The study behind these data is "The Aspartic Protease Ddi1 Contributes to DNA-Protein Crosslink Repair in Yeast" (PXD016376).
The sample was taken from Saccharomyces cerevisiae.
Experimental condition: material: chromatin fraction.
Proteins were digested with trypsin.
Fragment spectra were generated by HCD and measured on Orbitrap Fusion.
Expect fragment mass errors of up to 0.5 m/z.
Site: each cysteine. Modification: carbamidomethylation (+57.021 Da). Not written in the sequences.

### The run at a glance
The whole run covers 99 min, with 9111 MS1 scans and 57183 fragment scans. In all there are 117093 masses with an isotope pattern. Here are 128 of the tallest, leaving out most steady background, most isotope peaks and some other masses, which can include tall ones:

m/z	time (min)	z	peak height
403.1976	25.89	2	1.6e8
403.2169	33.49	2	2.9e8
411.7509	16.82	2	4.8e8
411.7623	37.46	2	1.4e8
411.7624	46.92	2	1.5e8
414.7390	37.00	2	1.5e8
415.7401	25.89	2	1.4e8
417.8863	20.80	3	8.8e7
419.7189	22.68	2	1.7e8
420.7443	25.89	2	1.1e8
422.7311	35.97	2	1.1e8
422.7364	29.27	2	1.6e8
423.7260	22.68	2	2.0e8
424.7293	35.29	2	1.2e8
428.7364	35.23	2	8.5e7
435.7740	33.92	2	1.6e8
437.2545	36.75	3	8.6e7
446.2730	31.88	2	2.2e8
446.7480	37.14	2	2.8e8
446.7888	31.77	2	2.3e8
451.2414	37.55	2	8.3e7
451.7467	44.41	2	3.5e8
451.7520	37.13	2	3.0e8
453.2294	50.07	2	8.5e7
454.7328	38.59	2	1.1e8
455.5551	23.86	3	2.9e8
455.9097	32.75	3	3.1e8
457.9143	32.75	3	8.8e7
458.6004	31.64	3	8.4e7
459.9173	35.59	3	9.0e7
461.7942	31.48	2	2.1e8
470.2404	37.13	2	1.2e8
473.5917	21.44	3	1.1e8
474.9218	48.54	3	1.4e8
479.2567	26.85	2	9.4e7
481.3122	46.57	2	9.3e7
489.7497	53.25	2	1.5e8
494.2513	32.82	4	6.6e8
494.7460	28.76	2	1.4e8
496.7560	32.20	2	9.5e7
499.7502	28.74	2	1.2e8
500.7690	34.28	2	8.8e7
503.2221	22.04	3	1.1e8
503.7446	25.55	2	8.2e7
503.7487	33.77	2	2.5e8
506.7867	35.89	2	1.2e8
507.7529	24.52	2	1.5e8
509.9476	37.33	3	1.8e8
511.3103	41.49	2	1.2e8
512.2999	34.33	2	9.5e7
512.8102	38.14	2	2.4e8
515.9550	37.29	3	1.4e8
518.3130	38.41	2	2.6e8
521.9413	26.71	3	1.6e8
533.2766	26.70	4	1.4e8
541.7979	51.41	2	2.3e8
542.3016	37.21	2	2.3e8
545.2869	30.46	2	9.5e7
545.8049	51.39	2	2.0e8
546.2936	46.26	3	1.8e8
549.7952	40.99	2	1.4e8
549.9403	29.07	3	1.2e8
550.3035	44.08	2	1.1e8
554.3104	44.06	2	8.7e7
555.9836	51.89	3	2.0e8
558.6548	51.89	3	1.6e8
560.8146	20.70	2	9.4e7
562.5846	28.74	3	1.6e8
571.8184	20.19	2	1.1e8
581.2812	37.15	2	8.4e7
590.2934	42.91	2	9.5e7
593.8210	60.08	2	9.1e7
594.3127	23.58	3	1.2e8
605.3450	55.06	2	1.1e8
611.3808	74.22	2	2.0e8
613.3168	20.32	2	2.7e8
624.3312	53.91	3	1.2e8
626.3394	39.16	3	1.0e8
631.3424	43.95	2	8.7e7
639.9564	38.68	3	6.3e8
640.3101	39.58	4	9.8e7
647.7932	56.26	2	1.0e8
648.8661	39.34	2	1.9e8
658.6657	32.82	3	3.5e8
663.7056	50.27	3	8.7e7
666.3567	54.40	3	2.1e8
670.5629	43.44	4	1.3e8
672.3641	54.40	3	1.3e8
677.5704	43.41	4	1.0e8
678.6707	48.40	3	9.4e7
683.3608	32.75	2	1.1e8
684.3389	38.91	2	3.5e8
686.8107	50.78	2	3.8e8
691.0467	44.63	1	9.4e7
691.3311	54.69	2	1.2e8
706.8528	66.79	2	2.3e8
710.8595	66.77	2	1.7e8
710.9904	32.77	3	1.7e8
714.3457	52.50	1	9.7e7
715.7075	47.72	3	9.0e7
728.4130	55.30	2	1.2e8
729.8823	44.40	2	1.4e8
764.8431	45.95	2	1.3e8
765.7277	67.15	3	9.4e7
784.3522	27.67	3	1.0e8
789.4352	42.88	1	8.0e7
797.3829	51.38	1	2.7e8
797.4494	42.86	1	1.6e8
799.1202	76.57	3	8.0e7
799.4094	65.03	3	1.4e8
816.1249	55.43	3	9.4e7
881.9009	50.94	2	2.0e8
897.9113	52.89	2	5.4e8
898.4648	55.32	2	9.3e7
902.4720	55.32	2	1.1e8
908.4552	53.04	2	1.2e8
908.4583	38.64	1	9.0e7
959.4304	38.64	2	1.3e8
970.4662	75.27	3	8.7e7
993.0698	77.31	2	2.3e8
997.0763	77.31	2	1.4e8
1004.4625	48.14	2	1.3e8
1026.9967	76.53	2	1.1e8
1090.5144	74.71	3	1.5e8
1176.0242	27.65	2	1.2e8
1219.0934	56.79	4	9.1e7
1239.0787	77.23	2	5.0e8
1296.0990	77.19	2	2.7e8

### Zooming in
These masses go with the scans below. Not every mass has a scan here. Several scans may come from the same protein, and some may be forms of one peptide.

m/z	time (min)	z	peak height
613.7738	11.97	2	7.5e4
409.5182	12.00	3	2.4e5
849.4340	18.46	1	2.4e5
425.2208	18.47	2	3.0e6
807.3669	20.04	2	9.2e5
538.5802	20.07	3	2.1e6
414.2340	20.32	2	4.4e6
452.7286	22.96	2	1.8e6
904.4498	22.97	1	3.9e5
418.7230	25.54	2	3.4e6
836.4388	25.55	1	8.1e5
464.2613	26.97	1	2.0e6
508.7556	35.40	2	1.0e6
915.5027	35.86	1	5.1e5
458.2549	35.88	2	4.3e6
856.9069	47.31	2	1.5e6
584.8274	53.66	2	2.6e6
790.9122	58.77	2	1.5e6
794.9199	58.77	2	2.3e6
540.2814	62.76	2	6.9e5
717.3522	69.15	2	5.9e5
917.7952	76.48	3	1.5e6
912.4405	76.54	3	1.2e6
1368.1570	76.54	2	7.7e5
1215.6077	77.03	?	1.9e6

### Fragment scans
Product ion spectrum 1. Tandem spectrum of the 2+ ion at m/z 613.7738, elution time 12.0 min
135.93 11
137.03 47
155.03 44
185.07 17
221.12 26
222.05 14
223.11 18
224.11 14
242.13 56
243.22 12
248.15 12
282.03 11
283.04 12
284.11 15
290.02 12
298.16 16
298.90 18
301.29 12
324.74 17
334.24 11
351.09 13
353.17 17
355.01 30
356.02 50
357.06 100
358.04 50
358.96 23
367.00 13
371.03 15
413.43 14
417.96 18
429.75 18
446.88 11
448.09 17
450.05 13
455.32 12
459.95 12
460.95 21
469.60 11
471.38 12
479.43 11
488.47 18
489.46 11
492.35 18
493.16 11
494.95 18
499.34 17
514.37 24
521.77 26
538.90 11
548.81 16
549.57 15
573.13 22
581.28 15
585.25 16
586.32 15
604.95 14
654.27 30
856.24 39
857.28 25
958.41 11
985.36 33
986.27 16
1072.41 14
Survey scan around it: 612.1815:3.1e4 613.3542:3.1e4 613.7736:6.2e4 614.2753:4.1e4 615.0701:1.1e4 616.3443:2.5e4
Assignments: 137.03 = y1-H2O | 155.03 = y1 | 221.12 = b2-NH3 | 242.13 = y2 | 353.17 = y3-H2O | 371.03 = y3 or b6++ | 573.13 = y5 | 604.95 = p-H2O++ | 654.27 = b5 | 856.24 = b7 | 857.28 = b7 M+1 | 985.36 = b8 | 986.27 = b8 M+1 | 1072.41 = b9
Ranked matches:
1. AR[Label:13C(6)15N(4)]WDDSDESK[Label:13C(6)15N(2)] [99%]
Protein: Vacuolar transporter chaperone complex subunit 2 (VTC2, P43585)

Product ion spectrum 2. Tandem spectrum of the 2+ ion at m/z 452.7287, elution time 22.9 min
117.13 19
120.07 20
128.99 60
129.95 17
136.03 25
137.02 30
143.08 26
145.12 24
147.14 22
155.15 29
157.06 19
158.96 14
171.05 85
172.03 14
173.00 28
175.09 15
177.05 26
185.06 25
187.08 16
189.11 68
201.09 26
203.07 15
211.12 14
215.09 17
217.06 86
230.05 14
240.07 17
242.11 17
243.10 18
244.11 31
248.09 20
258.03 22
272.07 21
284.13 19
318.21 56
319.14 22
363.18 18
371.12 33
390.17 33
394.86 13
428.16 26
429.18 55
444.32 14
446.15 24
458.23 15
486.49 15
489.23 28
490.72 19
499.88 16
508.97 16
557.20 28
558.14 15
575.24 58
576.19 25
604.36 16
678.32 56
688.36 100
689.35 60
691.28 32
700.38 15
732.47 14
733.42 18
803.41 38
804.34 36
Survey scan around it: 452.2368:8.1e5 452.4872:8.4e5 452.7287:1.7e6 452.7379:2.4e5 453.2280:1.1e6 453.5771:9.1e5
Assignments: 136.03 = immonium Y | 137.02 = y1-H2O | 155.15 = y1 | 189.11 = a2 | 217.06 = b2 | 318.21 = y2 | 446.15 = y3 | 575.24 = y4 | 576.19 = y4 M+1 | 688.36 = y5 | 803.41 = y6
Ranked matches:
1. TDIEQYK[Label:13C(6)15N(2)] [99%]
Protein: Ubiquitin-activating enzyme E1 1 (UBA1, P22515)

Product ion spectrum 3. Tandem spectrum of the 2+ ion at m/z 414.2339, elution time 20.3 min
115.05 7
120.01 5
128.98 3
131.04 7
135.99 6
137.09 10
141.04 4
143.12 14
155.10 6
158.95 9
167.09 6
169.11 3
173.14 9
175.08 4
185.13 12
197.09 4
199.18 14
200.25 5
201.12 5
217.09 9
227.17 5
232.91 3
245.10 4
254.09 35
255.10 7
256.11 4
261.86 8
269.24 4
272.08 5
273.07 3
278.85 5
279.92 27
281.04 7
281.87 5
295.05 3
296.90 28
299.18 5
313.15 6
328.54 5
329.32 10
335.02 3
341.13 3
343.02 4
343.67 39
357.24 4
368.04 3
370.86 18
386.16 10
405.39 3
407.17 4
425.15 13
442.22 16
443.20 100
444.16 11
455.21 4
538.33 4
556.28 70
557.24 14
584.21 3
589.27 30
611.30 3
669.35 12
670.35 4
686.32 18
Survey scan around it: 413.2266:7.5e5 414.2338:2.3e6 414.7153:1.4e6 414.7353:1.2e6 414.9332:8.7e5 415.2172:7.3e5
Assignments: 131.04 = a2 | 141.04 = b2-H2O | 158.95 = b2 | 167.09 = y1-H2O | 185.13 = y1 | 254.09 = b3-H2O | 329.32 = y3 | 386.16 = b4 | 425.15 = y4-NH3 | 442.22 = y4 | 556.28 = y5 | 557.24 = y5 M+1 | 669.35 = y6 | 670.35 = y6 M+1
Ranked matches:
1. ASINLGSR[Label:13C(6)15N(4)] [99%]
Protein: Nucleus-vacuole junction protein 2 (NVJ2, Q06833)

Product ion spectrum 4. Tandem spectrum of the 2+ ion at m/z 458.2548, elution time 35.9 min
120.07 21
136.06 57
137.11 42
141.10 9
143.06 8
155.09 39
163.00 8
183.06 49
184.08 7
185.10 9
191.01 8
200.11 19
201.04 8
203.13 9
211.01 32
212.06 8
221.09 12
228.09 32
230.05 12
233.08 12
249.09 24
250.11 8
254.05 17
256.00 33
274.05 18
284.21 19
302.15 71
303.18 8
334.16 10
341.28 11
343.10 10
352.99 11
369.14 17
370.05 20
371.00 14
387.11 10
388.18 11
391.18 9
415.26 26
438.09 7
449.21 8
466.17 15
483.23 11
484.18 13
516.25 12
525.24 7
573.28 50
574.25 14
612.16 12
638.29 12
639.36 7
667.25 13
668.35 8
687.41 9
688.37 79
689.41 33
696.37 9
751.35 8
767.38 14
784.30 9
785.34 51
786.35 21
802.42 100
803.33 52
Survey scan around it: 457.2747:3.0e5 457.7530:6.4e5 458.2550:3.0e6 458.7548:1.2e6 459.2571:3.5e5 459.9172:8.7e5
Assignments: 120.07 = immonium F | 155.09 = y1 | 200.11 = a2 | 211.01 = b2-NH3 | 228.09 = b2 | 284.21 = y2-H2O | 302.15 = y2 | 343.10 = b3 | 415.26 = y3 | 449.21 = p-H2O++ | 483.23 = b5-H2O | 484.18 = b5-NH3 | 516.25 = y4 | 573.28 = y5 | 574.25 = y5 M+1 | 688.37 = y6 | 689.41 = y6 M+1 | 802.42 = y7 | 803.33 = y7 M+1
Ranked matches:
1. LNDGTLFK[Label:13C(6)15N(2)] [99%]
Protein: Ubiquitin-activating enzyme E1 1 (UBA1, P22515)

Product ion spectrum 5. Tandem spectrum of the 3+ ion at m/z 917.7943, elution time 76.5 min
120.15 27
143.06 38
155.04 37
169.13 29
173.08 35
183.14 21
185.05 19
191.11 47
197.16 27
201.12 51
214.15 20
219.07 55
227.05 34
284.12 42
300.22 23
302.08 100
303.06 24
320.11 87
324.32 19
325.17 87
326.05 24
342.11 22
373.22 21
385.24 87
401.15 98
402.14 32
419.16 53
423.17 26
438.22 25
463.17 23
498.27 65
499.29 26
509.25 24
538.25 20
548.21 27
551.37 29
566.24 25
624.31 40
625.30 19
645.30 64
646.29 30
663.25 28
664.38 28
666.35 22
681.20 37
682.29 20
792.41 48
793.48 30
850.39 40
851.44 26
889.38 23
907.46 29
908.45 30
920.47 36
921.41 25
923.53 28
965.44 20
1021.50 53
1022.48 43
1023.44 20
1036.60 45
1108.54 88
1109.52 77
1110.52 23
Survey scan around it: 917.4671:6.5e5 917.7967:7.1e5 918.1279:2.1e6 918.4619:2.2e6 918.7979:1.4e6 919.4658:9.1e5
Assignments: 120.15 = immonium F | 155.04 = y1 | 191.11 = a2 | 219.07 = b2 | 284.12 = y2 | 302.08 = b3-H2O | 320.11 = b3 | 385.24 = y3 | 401.15 = b4-H2O | 402.14 = b4-H2O M+1 | 419.16 = b4 | 498.27 = y4 | 499.29 = y4 M+1 | 538.25 = a5 | 548.21 = b5-H2O | 566.24 = b5 | 645.30 = y5 | 646.29 = y5 M+1 | 663.25 = b6-H2O | 681.20 = b6 | 682.29 = b6 M+1 | 792.41 = y6 | 793.48 = y6 M+1 | 889.38 = b8-H2O | 907.46 = b8 or b17-H2O++ | 920.47 = y7 | 921.41 = y7 M+1 | 1021.50 = y8 | 1022.48 = y8 M+1 | 1108.54 = y9 | 1109.52 = y9 M+1
Ranked matches:
1. SMTVFDPEPVQLADLSTQFFLTEK[Label:13C(6)15N(2)] [99%]
Protein: Ubiquitin-activating enzyme E1 1 (UBA1, P22515)

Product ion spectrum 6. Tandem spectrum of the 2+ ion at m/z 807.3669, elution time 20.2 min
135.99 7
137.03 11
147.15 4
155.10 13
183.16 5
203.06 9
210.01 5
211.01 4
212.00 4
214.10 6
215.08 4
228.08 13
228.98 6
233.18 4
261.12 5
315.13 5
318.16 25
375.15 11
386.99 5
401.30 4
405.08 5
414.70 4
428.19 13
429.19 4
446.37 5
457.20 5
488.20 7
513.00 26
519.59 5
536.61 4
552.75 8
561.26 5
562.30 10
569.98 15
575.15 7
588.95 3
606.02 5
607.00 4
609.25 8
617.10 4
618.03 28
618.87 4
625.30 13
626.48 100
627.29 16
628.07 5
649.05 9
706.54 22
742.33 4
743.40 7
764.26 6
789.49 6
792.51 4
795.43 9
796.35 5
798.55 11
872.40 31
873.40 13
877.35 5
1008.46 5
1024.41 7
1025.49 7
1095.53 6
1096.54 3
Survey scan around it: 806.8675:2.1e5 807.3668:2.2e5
Assignments: 135.99 = immonium Y | 137.03 = y1-H2O | 155.10 = y1 | 203.06 = b2 | 318.16 = y2 or b3 | 405.08 = b4 | 562.30 = y4 | 649.05 = y11++ or b12++ | 706.54 = y12++ | 742.33 = b7 | 798.55 = p-H2O++ | 872.40 = y7 | 873.40 = y7 M+1 | 1008.46 = y8 | 1095.53 = y9 | 1096.54 = y9 M+1
Ranked matches:
1. SDDSNSK[Label:13C(6)15N(2)]PNVDEYK[Label:13C(6)15N(2)] [99%]
Protein: Ubiquitin-activating enzyme E1 1 (UBA1, P22515)

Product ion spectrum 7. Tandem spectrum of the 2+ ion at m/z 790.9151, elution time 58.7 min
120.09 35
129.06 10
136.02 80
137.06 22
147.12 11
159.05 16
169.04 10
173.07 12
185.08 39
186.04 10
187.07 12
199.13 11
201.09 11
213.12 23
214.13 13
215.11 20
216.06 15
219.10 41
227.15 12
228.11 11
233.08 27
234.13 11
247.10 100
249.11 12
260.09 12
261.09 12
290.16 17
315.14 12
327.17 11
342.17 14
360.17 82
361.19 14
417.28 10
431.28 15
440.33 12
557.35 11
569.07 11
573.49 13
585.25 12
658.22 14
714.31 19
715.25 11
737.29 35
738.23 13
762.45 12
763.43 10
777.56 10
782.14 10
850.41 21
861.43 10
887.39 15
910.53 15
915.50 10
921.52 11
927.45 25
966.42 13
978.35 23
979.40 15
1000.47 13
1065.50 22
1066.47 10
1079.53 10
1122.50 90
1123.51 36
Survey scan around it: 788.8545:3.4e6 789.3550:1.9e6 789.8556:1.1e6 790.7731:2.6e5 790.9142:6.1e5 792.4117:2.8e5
Assignments: 120.09 = immonium F | 129.06 = y1-H2O | 147.12 = y1 | 219.10 = a2 | 247.10 = b2 | 260.09 = y2 | 342.17 = b3-H2O | 360.17 = b3 | 361.19 = b3 M+1 | 431.28 = a4 | 585.25 = b6-H2O | 737.29 = y6 | 738.23 = y6 M+1 | 782.14 = p-H2O++ | 850.41 = y7 | 921.52 = y8 | 978.35 = y9 | 979.40 = y9 M+1 | 1065.50 = y10 | 1066.47 = y10 M+1 | 1122.50 = y11 | 1123.51 = y11 M+1
Ranked matches:
1. VFLVGSGAIGCEMLK [99%]
Protein: Ubiquitin-activating enzyme E1 1 (UBA1, P22515)

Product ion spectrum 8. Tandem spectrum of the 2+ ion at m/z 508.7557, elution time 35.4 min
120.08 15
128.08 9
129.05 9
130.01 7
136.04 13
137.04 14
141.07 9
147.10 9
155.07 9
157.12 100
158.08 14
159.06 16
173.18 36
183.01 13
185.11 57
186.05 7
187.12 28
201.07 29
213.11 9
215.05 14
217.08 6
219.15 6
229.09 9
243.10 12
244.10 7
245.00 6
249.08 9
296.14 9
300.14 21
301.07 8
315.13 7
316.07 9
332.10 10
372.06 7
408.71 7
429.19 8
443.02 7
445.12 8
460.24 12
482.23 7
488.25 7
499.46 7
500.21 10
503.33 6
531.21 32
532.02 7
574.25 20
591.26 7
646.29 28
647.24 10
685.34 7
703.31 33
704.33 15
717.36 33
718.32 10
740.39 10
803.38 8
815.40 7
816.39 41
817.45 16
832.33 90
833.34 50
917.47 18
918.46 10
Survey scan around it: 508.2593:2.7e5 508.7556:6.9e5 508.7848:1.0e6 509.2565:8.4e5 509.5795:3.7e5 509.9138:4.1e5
Assignments: 120.08 = immonium F | 157.12 = a2 | 185.11 = y1 or b2 | 296.14 = y2-NH3 | 300.14 = b3 | 460.24 = y3 | 531.21 = y4 | 532.02 = y4 M+1 | 646.29 = y5 | 647.24 = y5 M+1 | 717.36 = y6 | 718.32 = y6 M+1 | 832.33 = y7 | 833.34 = y7 M+1
Ranked matches:
1. ALDADAFQR[Label:13C(6)15N(4)] [99%]
Protein: Vacuolar transporter chaperone complex subunit 2 (VTC2, P43585)

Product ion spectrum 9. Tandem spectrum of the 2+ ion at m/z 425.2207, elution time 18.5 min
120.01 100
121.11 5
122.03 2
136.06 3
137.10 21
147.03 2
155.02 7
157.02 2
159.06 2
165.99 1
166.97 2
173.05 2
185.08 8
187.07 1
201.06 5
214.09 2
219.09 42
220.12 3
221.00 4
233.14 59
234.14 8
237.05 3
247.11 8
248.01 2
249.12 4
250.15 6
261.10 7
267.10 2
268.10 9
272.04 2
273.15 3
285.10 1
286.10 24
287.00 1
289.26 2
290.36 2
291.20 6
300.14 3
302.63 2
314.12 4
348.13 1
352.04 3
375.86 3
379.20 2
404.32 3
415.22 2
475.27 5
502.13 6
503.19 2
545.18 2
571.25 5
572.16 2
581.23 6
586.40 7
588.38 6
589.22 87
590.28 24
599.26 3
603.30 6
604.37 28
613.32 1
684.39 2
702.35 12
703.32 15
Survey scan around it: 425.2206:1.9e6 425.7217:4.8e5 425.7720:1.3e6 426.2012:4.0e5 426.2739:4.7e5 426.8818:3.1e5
Assignments: 185.08 = y1 | 233.14 = a2 | 261.10 = b2 | 268.10 = y2-H2O | 286.10 = y2 | 415.22 = y3 | 502.13 = y4 | 503.19 = y4 M+1 | 571.25 = y5-H2O | 589.22 = y5 | 590.28 = y5 M+1 | 702.35 = y6
Ranked matches:
1. FISSETR[Label:13C(6)15N(4)] [99%]
Protein: Ubiquitin-activating enzyme E1 1 (UBA1, P22515)

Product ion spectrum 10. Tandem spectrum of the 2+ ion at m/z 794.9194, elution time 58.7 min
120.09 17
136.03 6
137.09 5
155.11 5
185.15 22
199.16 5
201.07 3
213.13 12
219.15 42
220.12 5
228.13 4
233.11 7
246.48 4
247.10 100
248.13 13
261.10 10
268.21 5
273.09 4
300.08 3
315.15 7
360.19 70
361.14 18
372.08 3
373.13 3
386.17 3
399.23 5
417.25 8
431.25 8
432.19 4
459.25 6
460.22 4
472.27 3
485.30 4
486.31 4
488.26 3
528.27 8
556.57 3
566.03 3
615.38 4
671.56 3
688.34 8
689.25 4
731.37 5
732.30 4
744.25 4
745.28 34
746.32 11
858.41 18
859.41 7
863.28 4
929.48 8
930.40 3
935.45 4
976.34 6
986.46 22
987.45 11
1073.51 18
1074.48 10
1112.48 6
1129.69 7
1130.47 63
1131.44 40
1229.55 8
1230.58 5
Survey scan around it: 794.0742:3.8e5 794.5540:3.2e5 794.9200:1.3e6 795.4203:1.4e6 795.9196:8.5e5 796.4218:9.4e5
Compared with scan 7, this peptide measures about 8.01 Da heavier. The peaks in common include scan 7's b2 and b3. Shifted by that mass: that scan's y1 to 155.11, y2 to 268.21, y6 to 745.28, y7 to 858.41, y8 to 929.48.
Assignments: 120.09 = immonium F | 155.11 = y1 | 219.15 = a2 | 247.10 = b2 | 268.21 = y2 | 360.19 = b3 | 361.14 = b3 M+1 | 399.23 = y3 | 431.25 = a4 | 459.25 = b4 | 488.26 = a5 | 528.27 = y4 | 615.38 = y12++ | 688.34 = y5 | 689.25 = y5 M+1 | 731.37 = b8 | 745.28 = y6 | 746.32 = y6 M+1 | 858.41 = y7 | 859.41 = y7 M+1 | 929.48 = y8 | 930.40 = y8 M+1 | 986.46 = y9 | 987.45 = y9 M+1 | 1073.51 = y10 | 1074.48 = y10 M+1 | 1112.48 = y11-H2O | 1130.47 = y11 | 1131.44 = y11 M+1 | 1229.55 = y12 | 1230.58 = y12 M+1
Ranked matches:
1. VFLVGSGAIGCEMLK[Label:13C(6)15N(2)] [99%]
Protein: Ubiquitin-activating enzyme E1 1 (UBA1, P22515)

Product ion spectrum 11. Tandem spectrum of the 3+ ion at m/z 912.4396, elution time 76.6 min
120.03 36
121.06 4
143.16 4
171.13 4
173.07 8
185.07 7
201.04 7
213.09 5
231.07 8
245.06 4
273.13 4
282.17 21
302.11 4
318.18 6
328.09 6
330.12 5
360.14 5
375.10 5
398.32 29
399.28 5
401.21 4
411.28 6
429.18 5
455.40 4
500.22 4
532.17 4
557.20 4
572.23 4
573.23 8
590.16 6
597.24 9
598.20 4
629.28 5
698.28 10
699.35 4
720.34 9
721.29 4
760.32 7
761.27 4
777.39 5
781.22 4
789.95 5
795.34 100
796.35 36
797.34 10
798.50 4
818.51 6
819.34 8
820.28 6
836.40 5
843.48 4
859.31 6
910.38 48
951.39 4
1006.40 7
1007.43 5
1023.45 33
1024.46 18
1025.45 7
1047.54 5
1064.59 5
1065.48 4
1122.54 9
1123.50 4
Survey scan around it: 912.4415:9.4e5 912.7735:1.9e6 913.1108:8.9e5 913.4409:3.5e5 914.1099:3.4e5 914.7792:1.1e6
Assignments: 120.03 = immonium F | 143.16 = a2 | 171.13 = b2 | 185.07 = y1 | 282.17 = y2 | 318.18 = b3 | 375.10 = b4 | 398.32 = y7++ | 411.28 = y3 | 572.23 = b6-H2O | 573.23 = b6-NH3 | 590.16 = b6 | 597.24 = y5 | 598.20 = y5 M+1 | 698.28 = y6 | 699.35 = y6 M+1 | 720.34 = b7-NH3 | 721.29 = b7-NH3 M+1 | 777.39 = y7-H2O | 795.34 = y7 | 796.35 = y7 M+1 | 819.34 = b8-NH3 | 910.38 = y8 | 951.39 = b9 | 1006.40 = y9-NH3 | 1007.43 = y9-NH3 M+1 | 1023.45 = y9 | 1024.46 = y9 M+1 | 1047.54 = b10-NH3 | 1122.54 = y10 | 1123.50 = y10 M+1
Ranked matches:
1. GLFGNTFVDLGDEFTVLDPTGEEPR[Label:13C(6)15N(4)] [99%]
Protein: Ubiquitin-activating enzyme E1 1 (UBA1, P22515)

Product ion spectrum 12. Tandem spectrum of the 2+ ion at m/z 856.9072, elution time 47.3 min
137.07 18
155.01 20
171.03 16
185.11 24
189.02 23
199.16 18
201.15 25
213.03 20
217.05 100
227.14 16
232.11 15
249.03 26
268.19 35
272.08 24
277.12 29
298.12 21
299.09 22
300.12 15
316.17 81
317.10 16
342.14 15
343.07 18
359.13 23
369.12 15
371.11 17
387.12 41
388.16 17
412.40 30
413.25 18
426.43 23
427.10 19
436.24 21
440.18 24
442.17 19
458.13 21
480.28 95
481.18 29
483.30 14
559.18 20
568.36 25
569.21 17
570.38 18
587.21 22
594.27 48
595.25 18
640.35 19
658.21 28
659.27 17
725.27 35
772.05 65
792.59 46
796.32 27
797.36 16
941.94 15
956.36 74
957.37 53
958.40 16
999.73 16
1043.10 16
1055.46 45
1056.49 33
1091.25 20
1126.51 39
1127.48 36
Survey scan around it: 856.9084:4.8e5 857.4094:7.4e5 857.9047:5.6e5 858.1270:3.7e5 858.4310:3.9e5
Assignments: 137.07 = y1-H2O | 155.01 = y1 | 189.02 = a2 | 217.05 = b2 | 268.19 = y2 | 298.12 = b3-H2O | 316.17 = b3 | 359.13 = a4 | 369.12 = b4-H2O | 387.12 = b4 | 440.18 = b5-H2O | 458.13 = b5 | 480.28 = y4 | 481.18 = y4 M+1 | 559.18 = a6 | 587.21 = b6 | 594.27 = y5 | 595.25 = y5 M+1 | 658.21 = b7 | 725.27 = y6 | 796.32 = y7 | 797.36 = y7 M+1 | 956.36 = y8 | 957.37 = y8 M+1 | 1055.46 = y9 | 1056.49 = y9 M+1 | 1126.51 = y10
Ranked matches:
1. SEVAAEAVCAMNPDLK[Label:13C(6)15N(2)] [99%]
Protein: Ubiquitin-activating enzyme E1 1 (UBA1, P22515)

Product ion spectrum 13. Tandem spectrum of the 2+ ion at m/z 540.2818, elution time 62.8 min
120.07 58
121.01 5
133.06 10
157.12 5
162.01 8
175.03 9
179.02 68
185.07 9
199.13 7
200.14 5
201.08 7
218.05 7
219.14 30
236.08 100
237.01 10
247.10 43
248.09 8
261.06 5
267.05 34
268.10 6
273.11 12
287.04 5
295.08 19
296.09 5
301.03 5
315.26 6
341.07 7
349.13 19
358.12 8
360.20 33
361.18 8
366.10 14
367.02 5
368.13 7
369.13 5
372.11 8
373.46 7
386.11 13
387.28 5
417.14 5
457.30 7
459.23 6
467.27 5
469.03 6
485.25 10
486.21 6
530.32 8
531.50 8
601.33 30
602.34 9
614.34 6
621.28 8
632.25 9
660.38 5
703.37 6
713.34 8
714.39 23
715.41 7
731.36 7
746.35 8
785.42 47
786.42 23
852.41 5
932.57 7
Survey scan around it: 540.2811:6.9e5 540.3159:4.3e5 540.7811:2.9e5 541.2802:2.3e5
Compared with scan 7, this peptide measures about 501.27 Da lighter. Shared peaks include scan 7's b2 and b3. Moved by the same mass: scan 7's y6 to 236.08 (y2 here), y7 to 349.13 (y3 here), y11 to 621.28 (y7 here).
Assignments: 120.07 = immonium F | 162.01 = y1-NH3 | 179.02 = y1 | 218.05 = y2-H2O | 219.14 = a2 | 236.08 = y2 | 247.10 = b2 | 349.13 = y3 | 360.20 = b3 | 361.18 = b3 M+1 | 459.23 = b4 | 621.28 = y7 | 660.38 = b7 | 713.34 = b8-H2O | 731.36 = b8
Ranked matches:
1. VFLVGSGAIGC [99%]
Protein: Ubiquitin-activating enzyme E1 1 (UBA1, P22515)

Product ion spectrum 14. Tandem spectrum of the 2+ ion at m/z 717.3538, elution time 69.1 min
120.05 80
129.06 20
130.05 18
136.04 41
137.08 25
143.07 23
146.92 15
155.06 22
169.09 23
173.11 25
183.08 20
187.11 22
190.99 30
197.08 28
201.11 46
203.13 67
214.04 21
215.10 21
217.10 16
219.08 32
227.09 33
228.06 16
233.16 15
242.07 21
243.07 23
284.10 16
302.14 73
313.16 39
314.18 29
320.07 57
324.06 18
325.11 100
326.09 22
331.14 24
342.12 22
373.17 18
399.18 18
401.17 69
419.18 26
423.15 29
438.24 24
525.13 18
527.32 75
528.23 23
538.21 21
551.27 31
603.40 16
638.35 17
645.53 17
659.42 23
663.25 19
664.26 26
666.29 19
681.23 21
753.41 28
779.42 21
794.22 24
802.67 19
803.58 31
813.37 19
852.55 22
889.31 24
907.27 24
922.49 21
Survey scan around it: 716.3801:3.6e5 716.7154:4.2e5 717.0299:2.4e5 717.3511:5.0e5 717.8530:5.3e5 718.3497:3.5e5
Against scan 5, this peptide measures about 1317.67 Da lighter. The peaks in common include that scan's b2, b3, b4 and b6.
Assignments: 120.05 = immonium F | 190.99 = a2 | 201.11 = b2-H2O | 203.13 = y2 | 219.08 = b2 | 302.14 = b3-H2O | 313.16 = y3-H2O | 320.07 = b3 | 331.14 = y3 | 401.17 = b4-H2O | 419.18 = b4 | 527.32 = y5 | 528.23 = y5 M+1 | 538.21 = a5 | 638.35 = y6-H2O | 663.25 = b6-H2O | 681.23 = b6 | 753.41 = y7 | 889.31 = b8-H2O
Ranked matches:
1. SMTVFDPEPVQLA [99%]
Protein: Ubiquitin-activating enzyme E1 1 (UBA1, P22515)

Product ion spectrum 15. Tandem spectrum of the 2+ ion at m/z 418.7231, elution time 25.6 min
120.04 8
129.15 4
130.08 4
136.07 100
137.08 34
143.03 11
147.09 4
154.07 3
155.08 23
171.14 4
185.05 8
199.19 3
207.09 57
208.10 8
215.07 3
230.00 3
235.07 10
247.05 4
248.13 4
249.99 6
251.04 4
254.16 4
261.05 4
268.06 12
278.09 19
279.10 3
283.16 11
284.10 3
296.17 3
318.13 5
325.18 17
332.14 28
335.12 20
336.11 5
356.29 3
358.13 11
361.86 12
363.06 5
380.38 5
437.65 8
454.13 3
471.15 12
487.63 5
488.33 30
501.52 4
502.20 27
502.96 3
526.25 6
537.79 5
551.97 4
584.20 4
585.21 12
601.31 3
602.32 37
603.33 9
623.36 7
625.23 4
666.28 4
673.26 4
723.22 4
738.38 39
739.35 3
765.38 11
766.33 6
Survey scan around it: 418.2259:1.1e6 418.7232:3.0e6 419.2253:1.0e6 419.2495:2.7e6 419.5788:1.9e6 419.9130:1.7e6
Assignments: 136.07 = immonium Y | 155.08 = y1 | 207.09 = a2 | 235.07 = b2 | 268.06 = y2 | 325.18 = y3 | 332.14 = b3-NH3 | 471.15 = y4-NH3 | 488.33 = y4 | 585.21 = y5-NH3 | 602.32 = y5 | 603.33 = y5 M+1 | 765.38 = y6 | 766.33 = y6 M+1
Ranked matches:
1. AYNYGIK[Label:13C(6)15N(2)] [99%]
Protein: Ubiquitin-activating enzyme E1 1 (UBA1, P22515)

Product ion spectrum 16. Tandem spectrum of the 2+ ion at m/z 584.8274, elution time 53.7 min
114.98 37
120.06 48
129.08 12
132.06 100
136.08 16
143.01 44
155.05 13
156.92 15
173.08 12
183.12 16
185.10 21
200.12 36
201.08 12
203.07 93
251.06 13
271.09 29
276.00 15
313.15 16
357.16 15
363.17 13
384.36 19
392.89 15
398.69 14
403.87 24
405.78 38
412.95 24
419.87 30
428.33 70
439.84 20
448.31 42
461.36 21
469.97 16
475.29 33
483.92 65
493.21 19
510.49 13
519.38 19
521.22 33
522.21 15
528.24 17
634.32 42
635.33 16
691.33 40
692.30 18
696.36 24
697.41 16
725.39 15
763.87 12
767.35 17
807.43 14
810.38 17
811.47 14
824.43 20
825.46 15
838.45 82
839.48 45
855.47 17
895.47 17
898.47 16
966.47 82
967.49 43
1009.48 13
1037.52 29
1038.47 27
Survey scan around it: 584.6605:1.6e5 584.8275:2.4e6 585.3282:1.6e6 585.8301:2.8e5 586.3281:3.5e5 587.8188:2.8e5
Assignments: 114.98 = a2 | 120.06 = immonium F | 132.06 = y1 | 143.01 = b2 | 185.10 = y2-H2O | 203.07 = y2 | 271.09 = b3 | 313.15 = y3-H2O | 419.87 = b8++ | 483.92 = b9++ | 493.21 = a5 | 519.38 = b10++ | 521.22 = b5 | 522.21 = b5 M+1 | 634.32 = b6 | 635.33 = b6 M+1 | 691.33 = b7 | 692.30 = b7 M+1 | 810.38 = a8 | 838.45 = b8 | 839.48 = b8 M+1 | 898.47 = y8 | 966.47 = b9 | 967.49 = b9 M+1 | 1009.48 = y9-NH3 or a10 | 1037.52 = b10
Ranked matches:
1. AAQLHLGFQAL [99%]
Protein: Ubiquitin-activating enzyme E1 1 (UBA1, P22515)

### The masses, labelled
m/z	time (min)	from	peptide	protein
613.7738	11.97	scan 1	AR[Label:13C(6)15N(4)]WDDSDESK[Label:13C(6)15N(2)]	VTC2
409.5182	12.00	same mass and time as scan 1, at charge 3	AR[Label:13C(6)15N(4)]WDDSDESK[Label:13C(6)15N(2)]	VTC2
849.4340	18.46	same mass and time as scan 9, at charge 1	FISSETR[Label:13C(6)15N(4)]	UBA1
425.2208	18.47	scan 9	FISSETR[Label:13C(6)15N(4)]	UBA1
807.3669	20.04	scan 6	SDDSNSK[Label:13C(6)15N(2)]PNVDEYK[Label:13C(6)15N(2)]	UBA1
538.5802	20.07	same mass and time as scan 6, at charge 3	SDDSNSK[Label:13C(6)15N(2)]PNVDEYK[Label:13C(6)15N(2)]	UBA1
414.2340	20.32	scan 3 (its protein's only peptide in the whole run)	ASINLGSR[Label:13C(6)15N(4)]	NVJ2 (rests on one peptide)
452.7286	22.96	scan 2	TDIEQYK[Label:13C(6)15N(2)]	UBA1
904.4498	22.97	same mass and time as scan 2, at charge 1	TDIEQYK[Label:13C(6)15N(2)]	UBA1
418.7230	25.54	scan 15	AYNYGIK[Label:13C(6)15N(2)]	UBA1
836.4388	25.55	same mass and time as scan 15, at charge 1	AYNYGIK[Label:13C(6)15N(2)]	UBA1
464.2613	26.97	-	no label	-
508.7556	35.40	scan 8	ALDADAFQR[Label:13C(6)15N(4)]	VTC2
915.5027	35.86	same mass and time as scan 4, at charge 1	LNDGTLFK[Label:13C(6)15N(2)]	UBA1
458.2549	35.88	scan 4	LNDGTLFK[Label:13C(6)15N(2)]	UBA1
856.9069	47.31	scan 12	SEVAAEAVCAMNPDLK[Label:13C(6)15N(2)]	UBA1
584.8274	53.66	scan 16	AAQLHLGFQAL	UBA1
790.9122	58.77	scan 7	VFLVGSGAIGCEMLK	UBA1
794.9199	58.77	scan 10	VFLVGSGAIGCEMLK[Label:13C(6)15N(2)]	UBA1
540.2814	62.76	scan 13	VFLVGSGAIGC	UBA1
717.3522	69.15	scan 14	SMTVFDPEPVQLA	UBA1
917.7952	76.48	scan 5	SMTVFDPEPVQLADLSTQFFLTEK[Label:13C(6)15N(2)]	UBA1
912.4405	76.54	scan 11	GLFGNTFVDLGDEFTVLDPTGEEPR[Label:13C(6)15N(4)]	UBA1
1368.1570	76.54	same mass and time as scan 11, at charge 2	GLFGNTFVDLGDEFTVLDPTGEEPR[Label:13C(6)15N(4)]	UBA1
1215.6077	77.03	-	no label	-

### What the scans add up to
- Scans 1 and 8: 2 peptides of Vacuolar transporter chaperone complex subunit 2 (VTC2, P43585). These scans cover residues 43-52 and 94-102 of its 828 residues.
- Scans 2, 4, 5, 6, 7, 9, 10, 11, 12, 13, 14, 15 and 16: 12 peptides of Ubiquitin-activating enzyme E1 1 (UBA1, P22515). These scans cover residues 62-85, 151-182, 222-229, 289-299, 437-451, 495-510, 739-759 and 889-895 of its 1024 residues.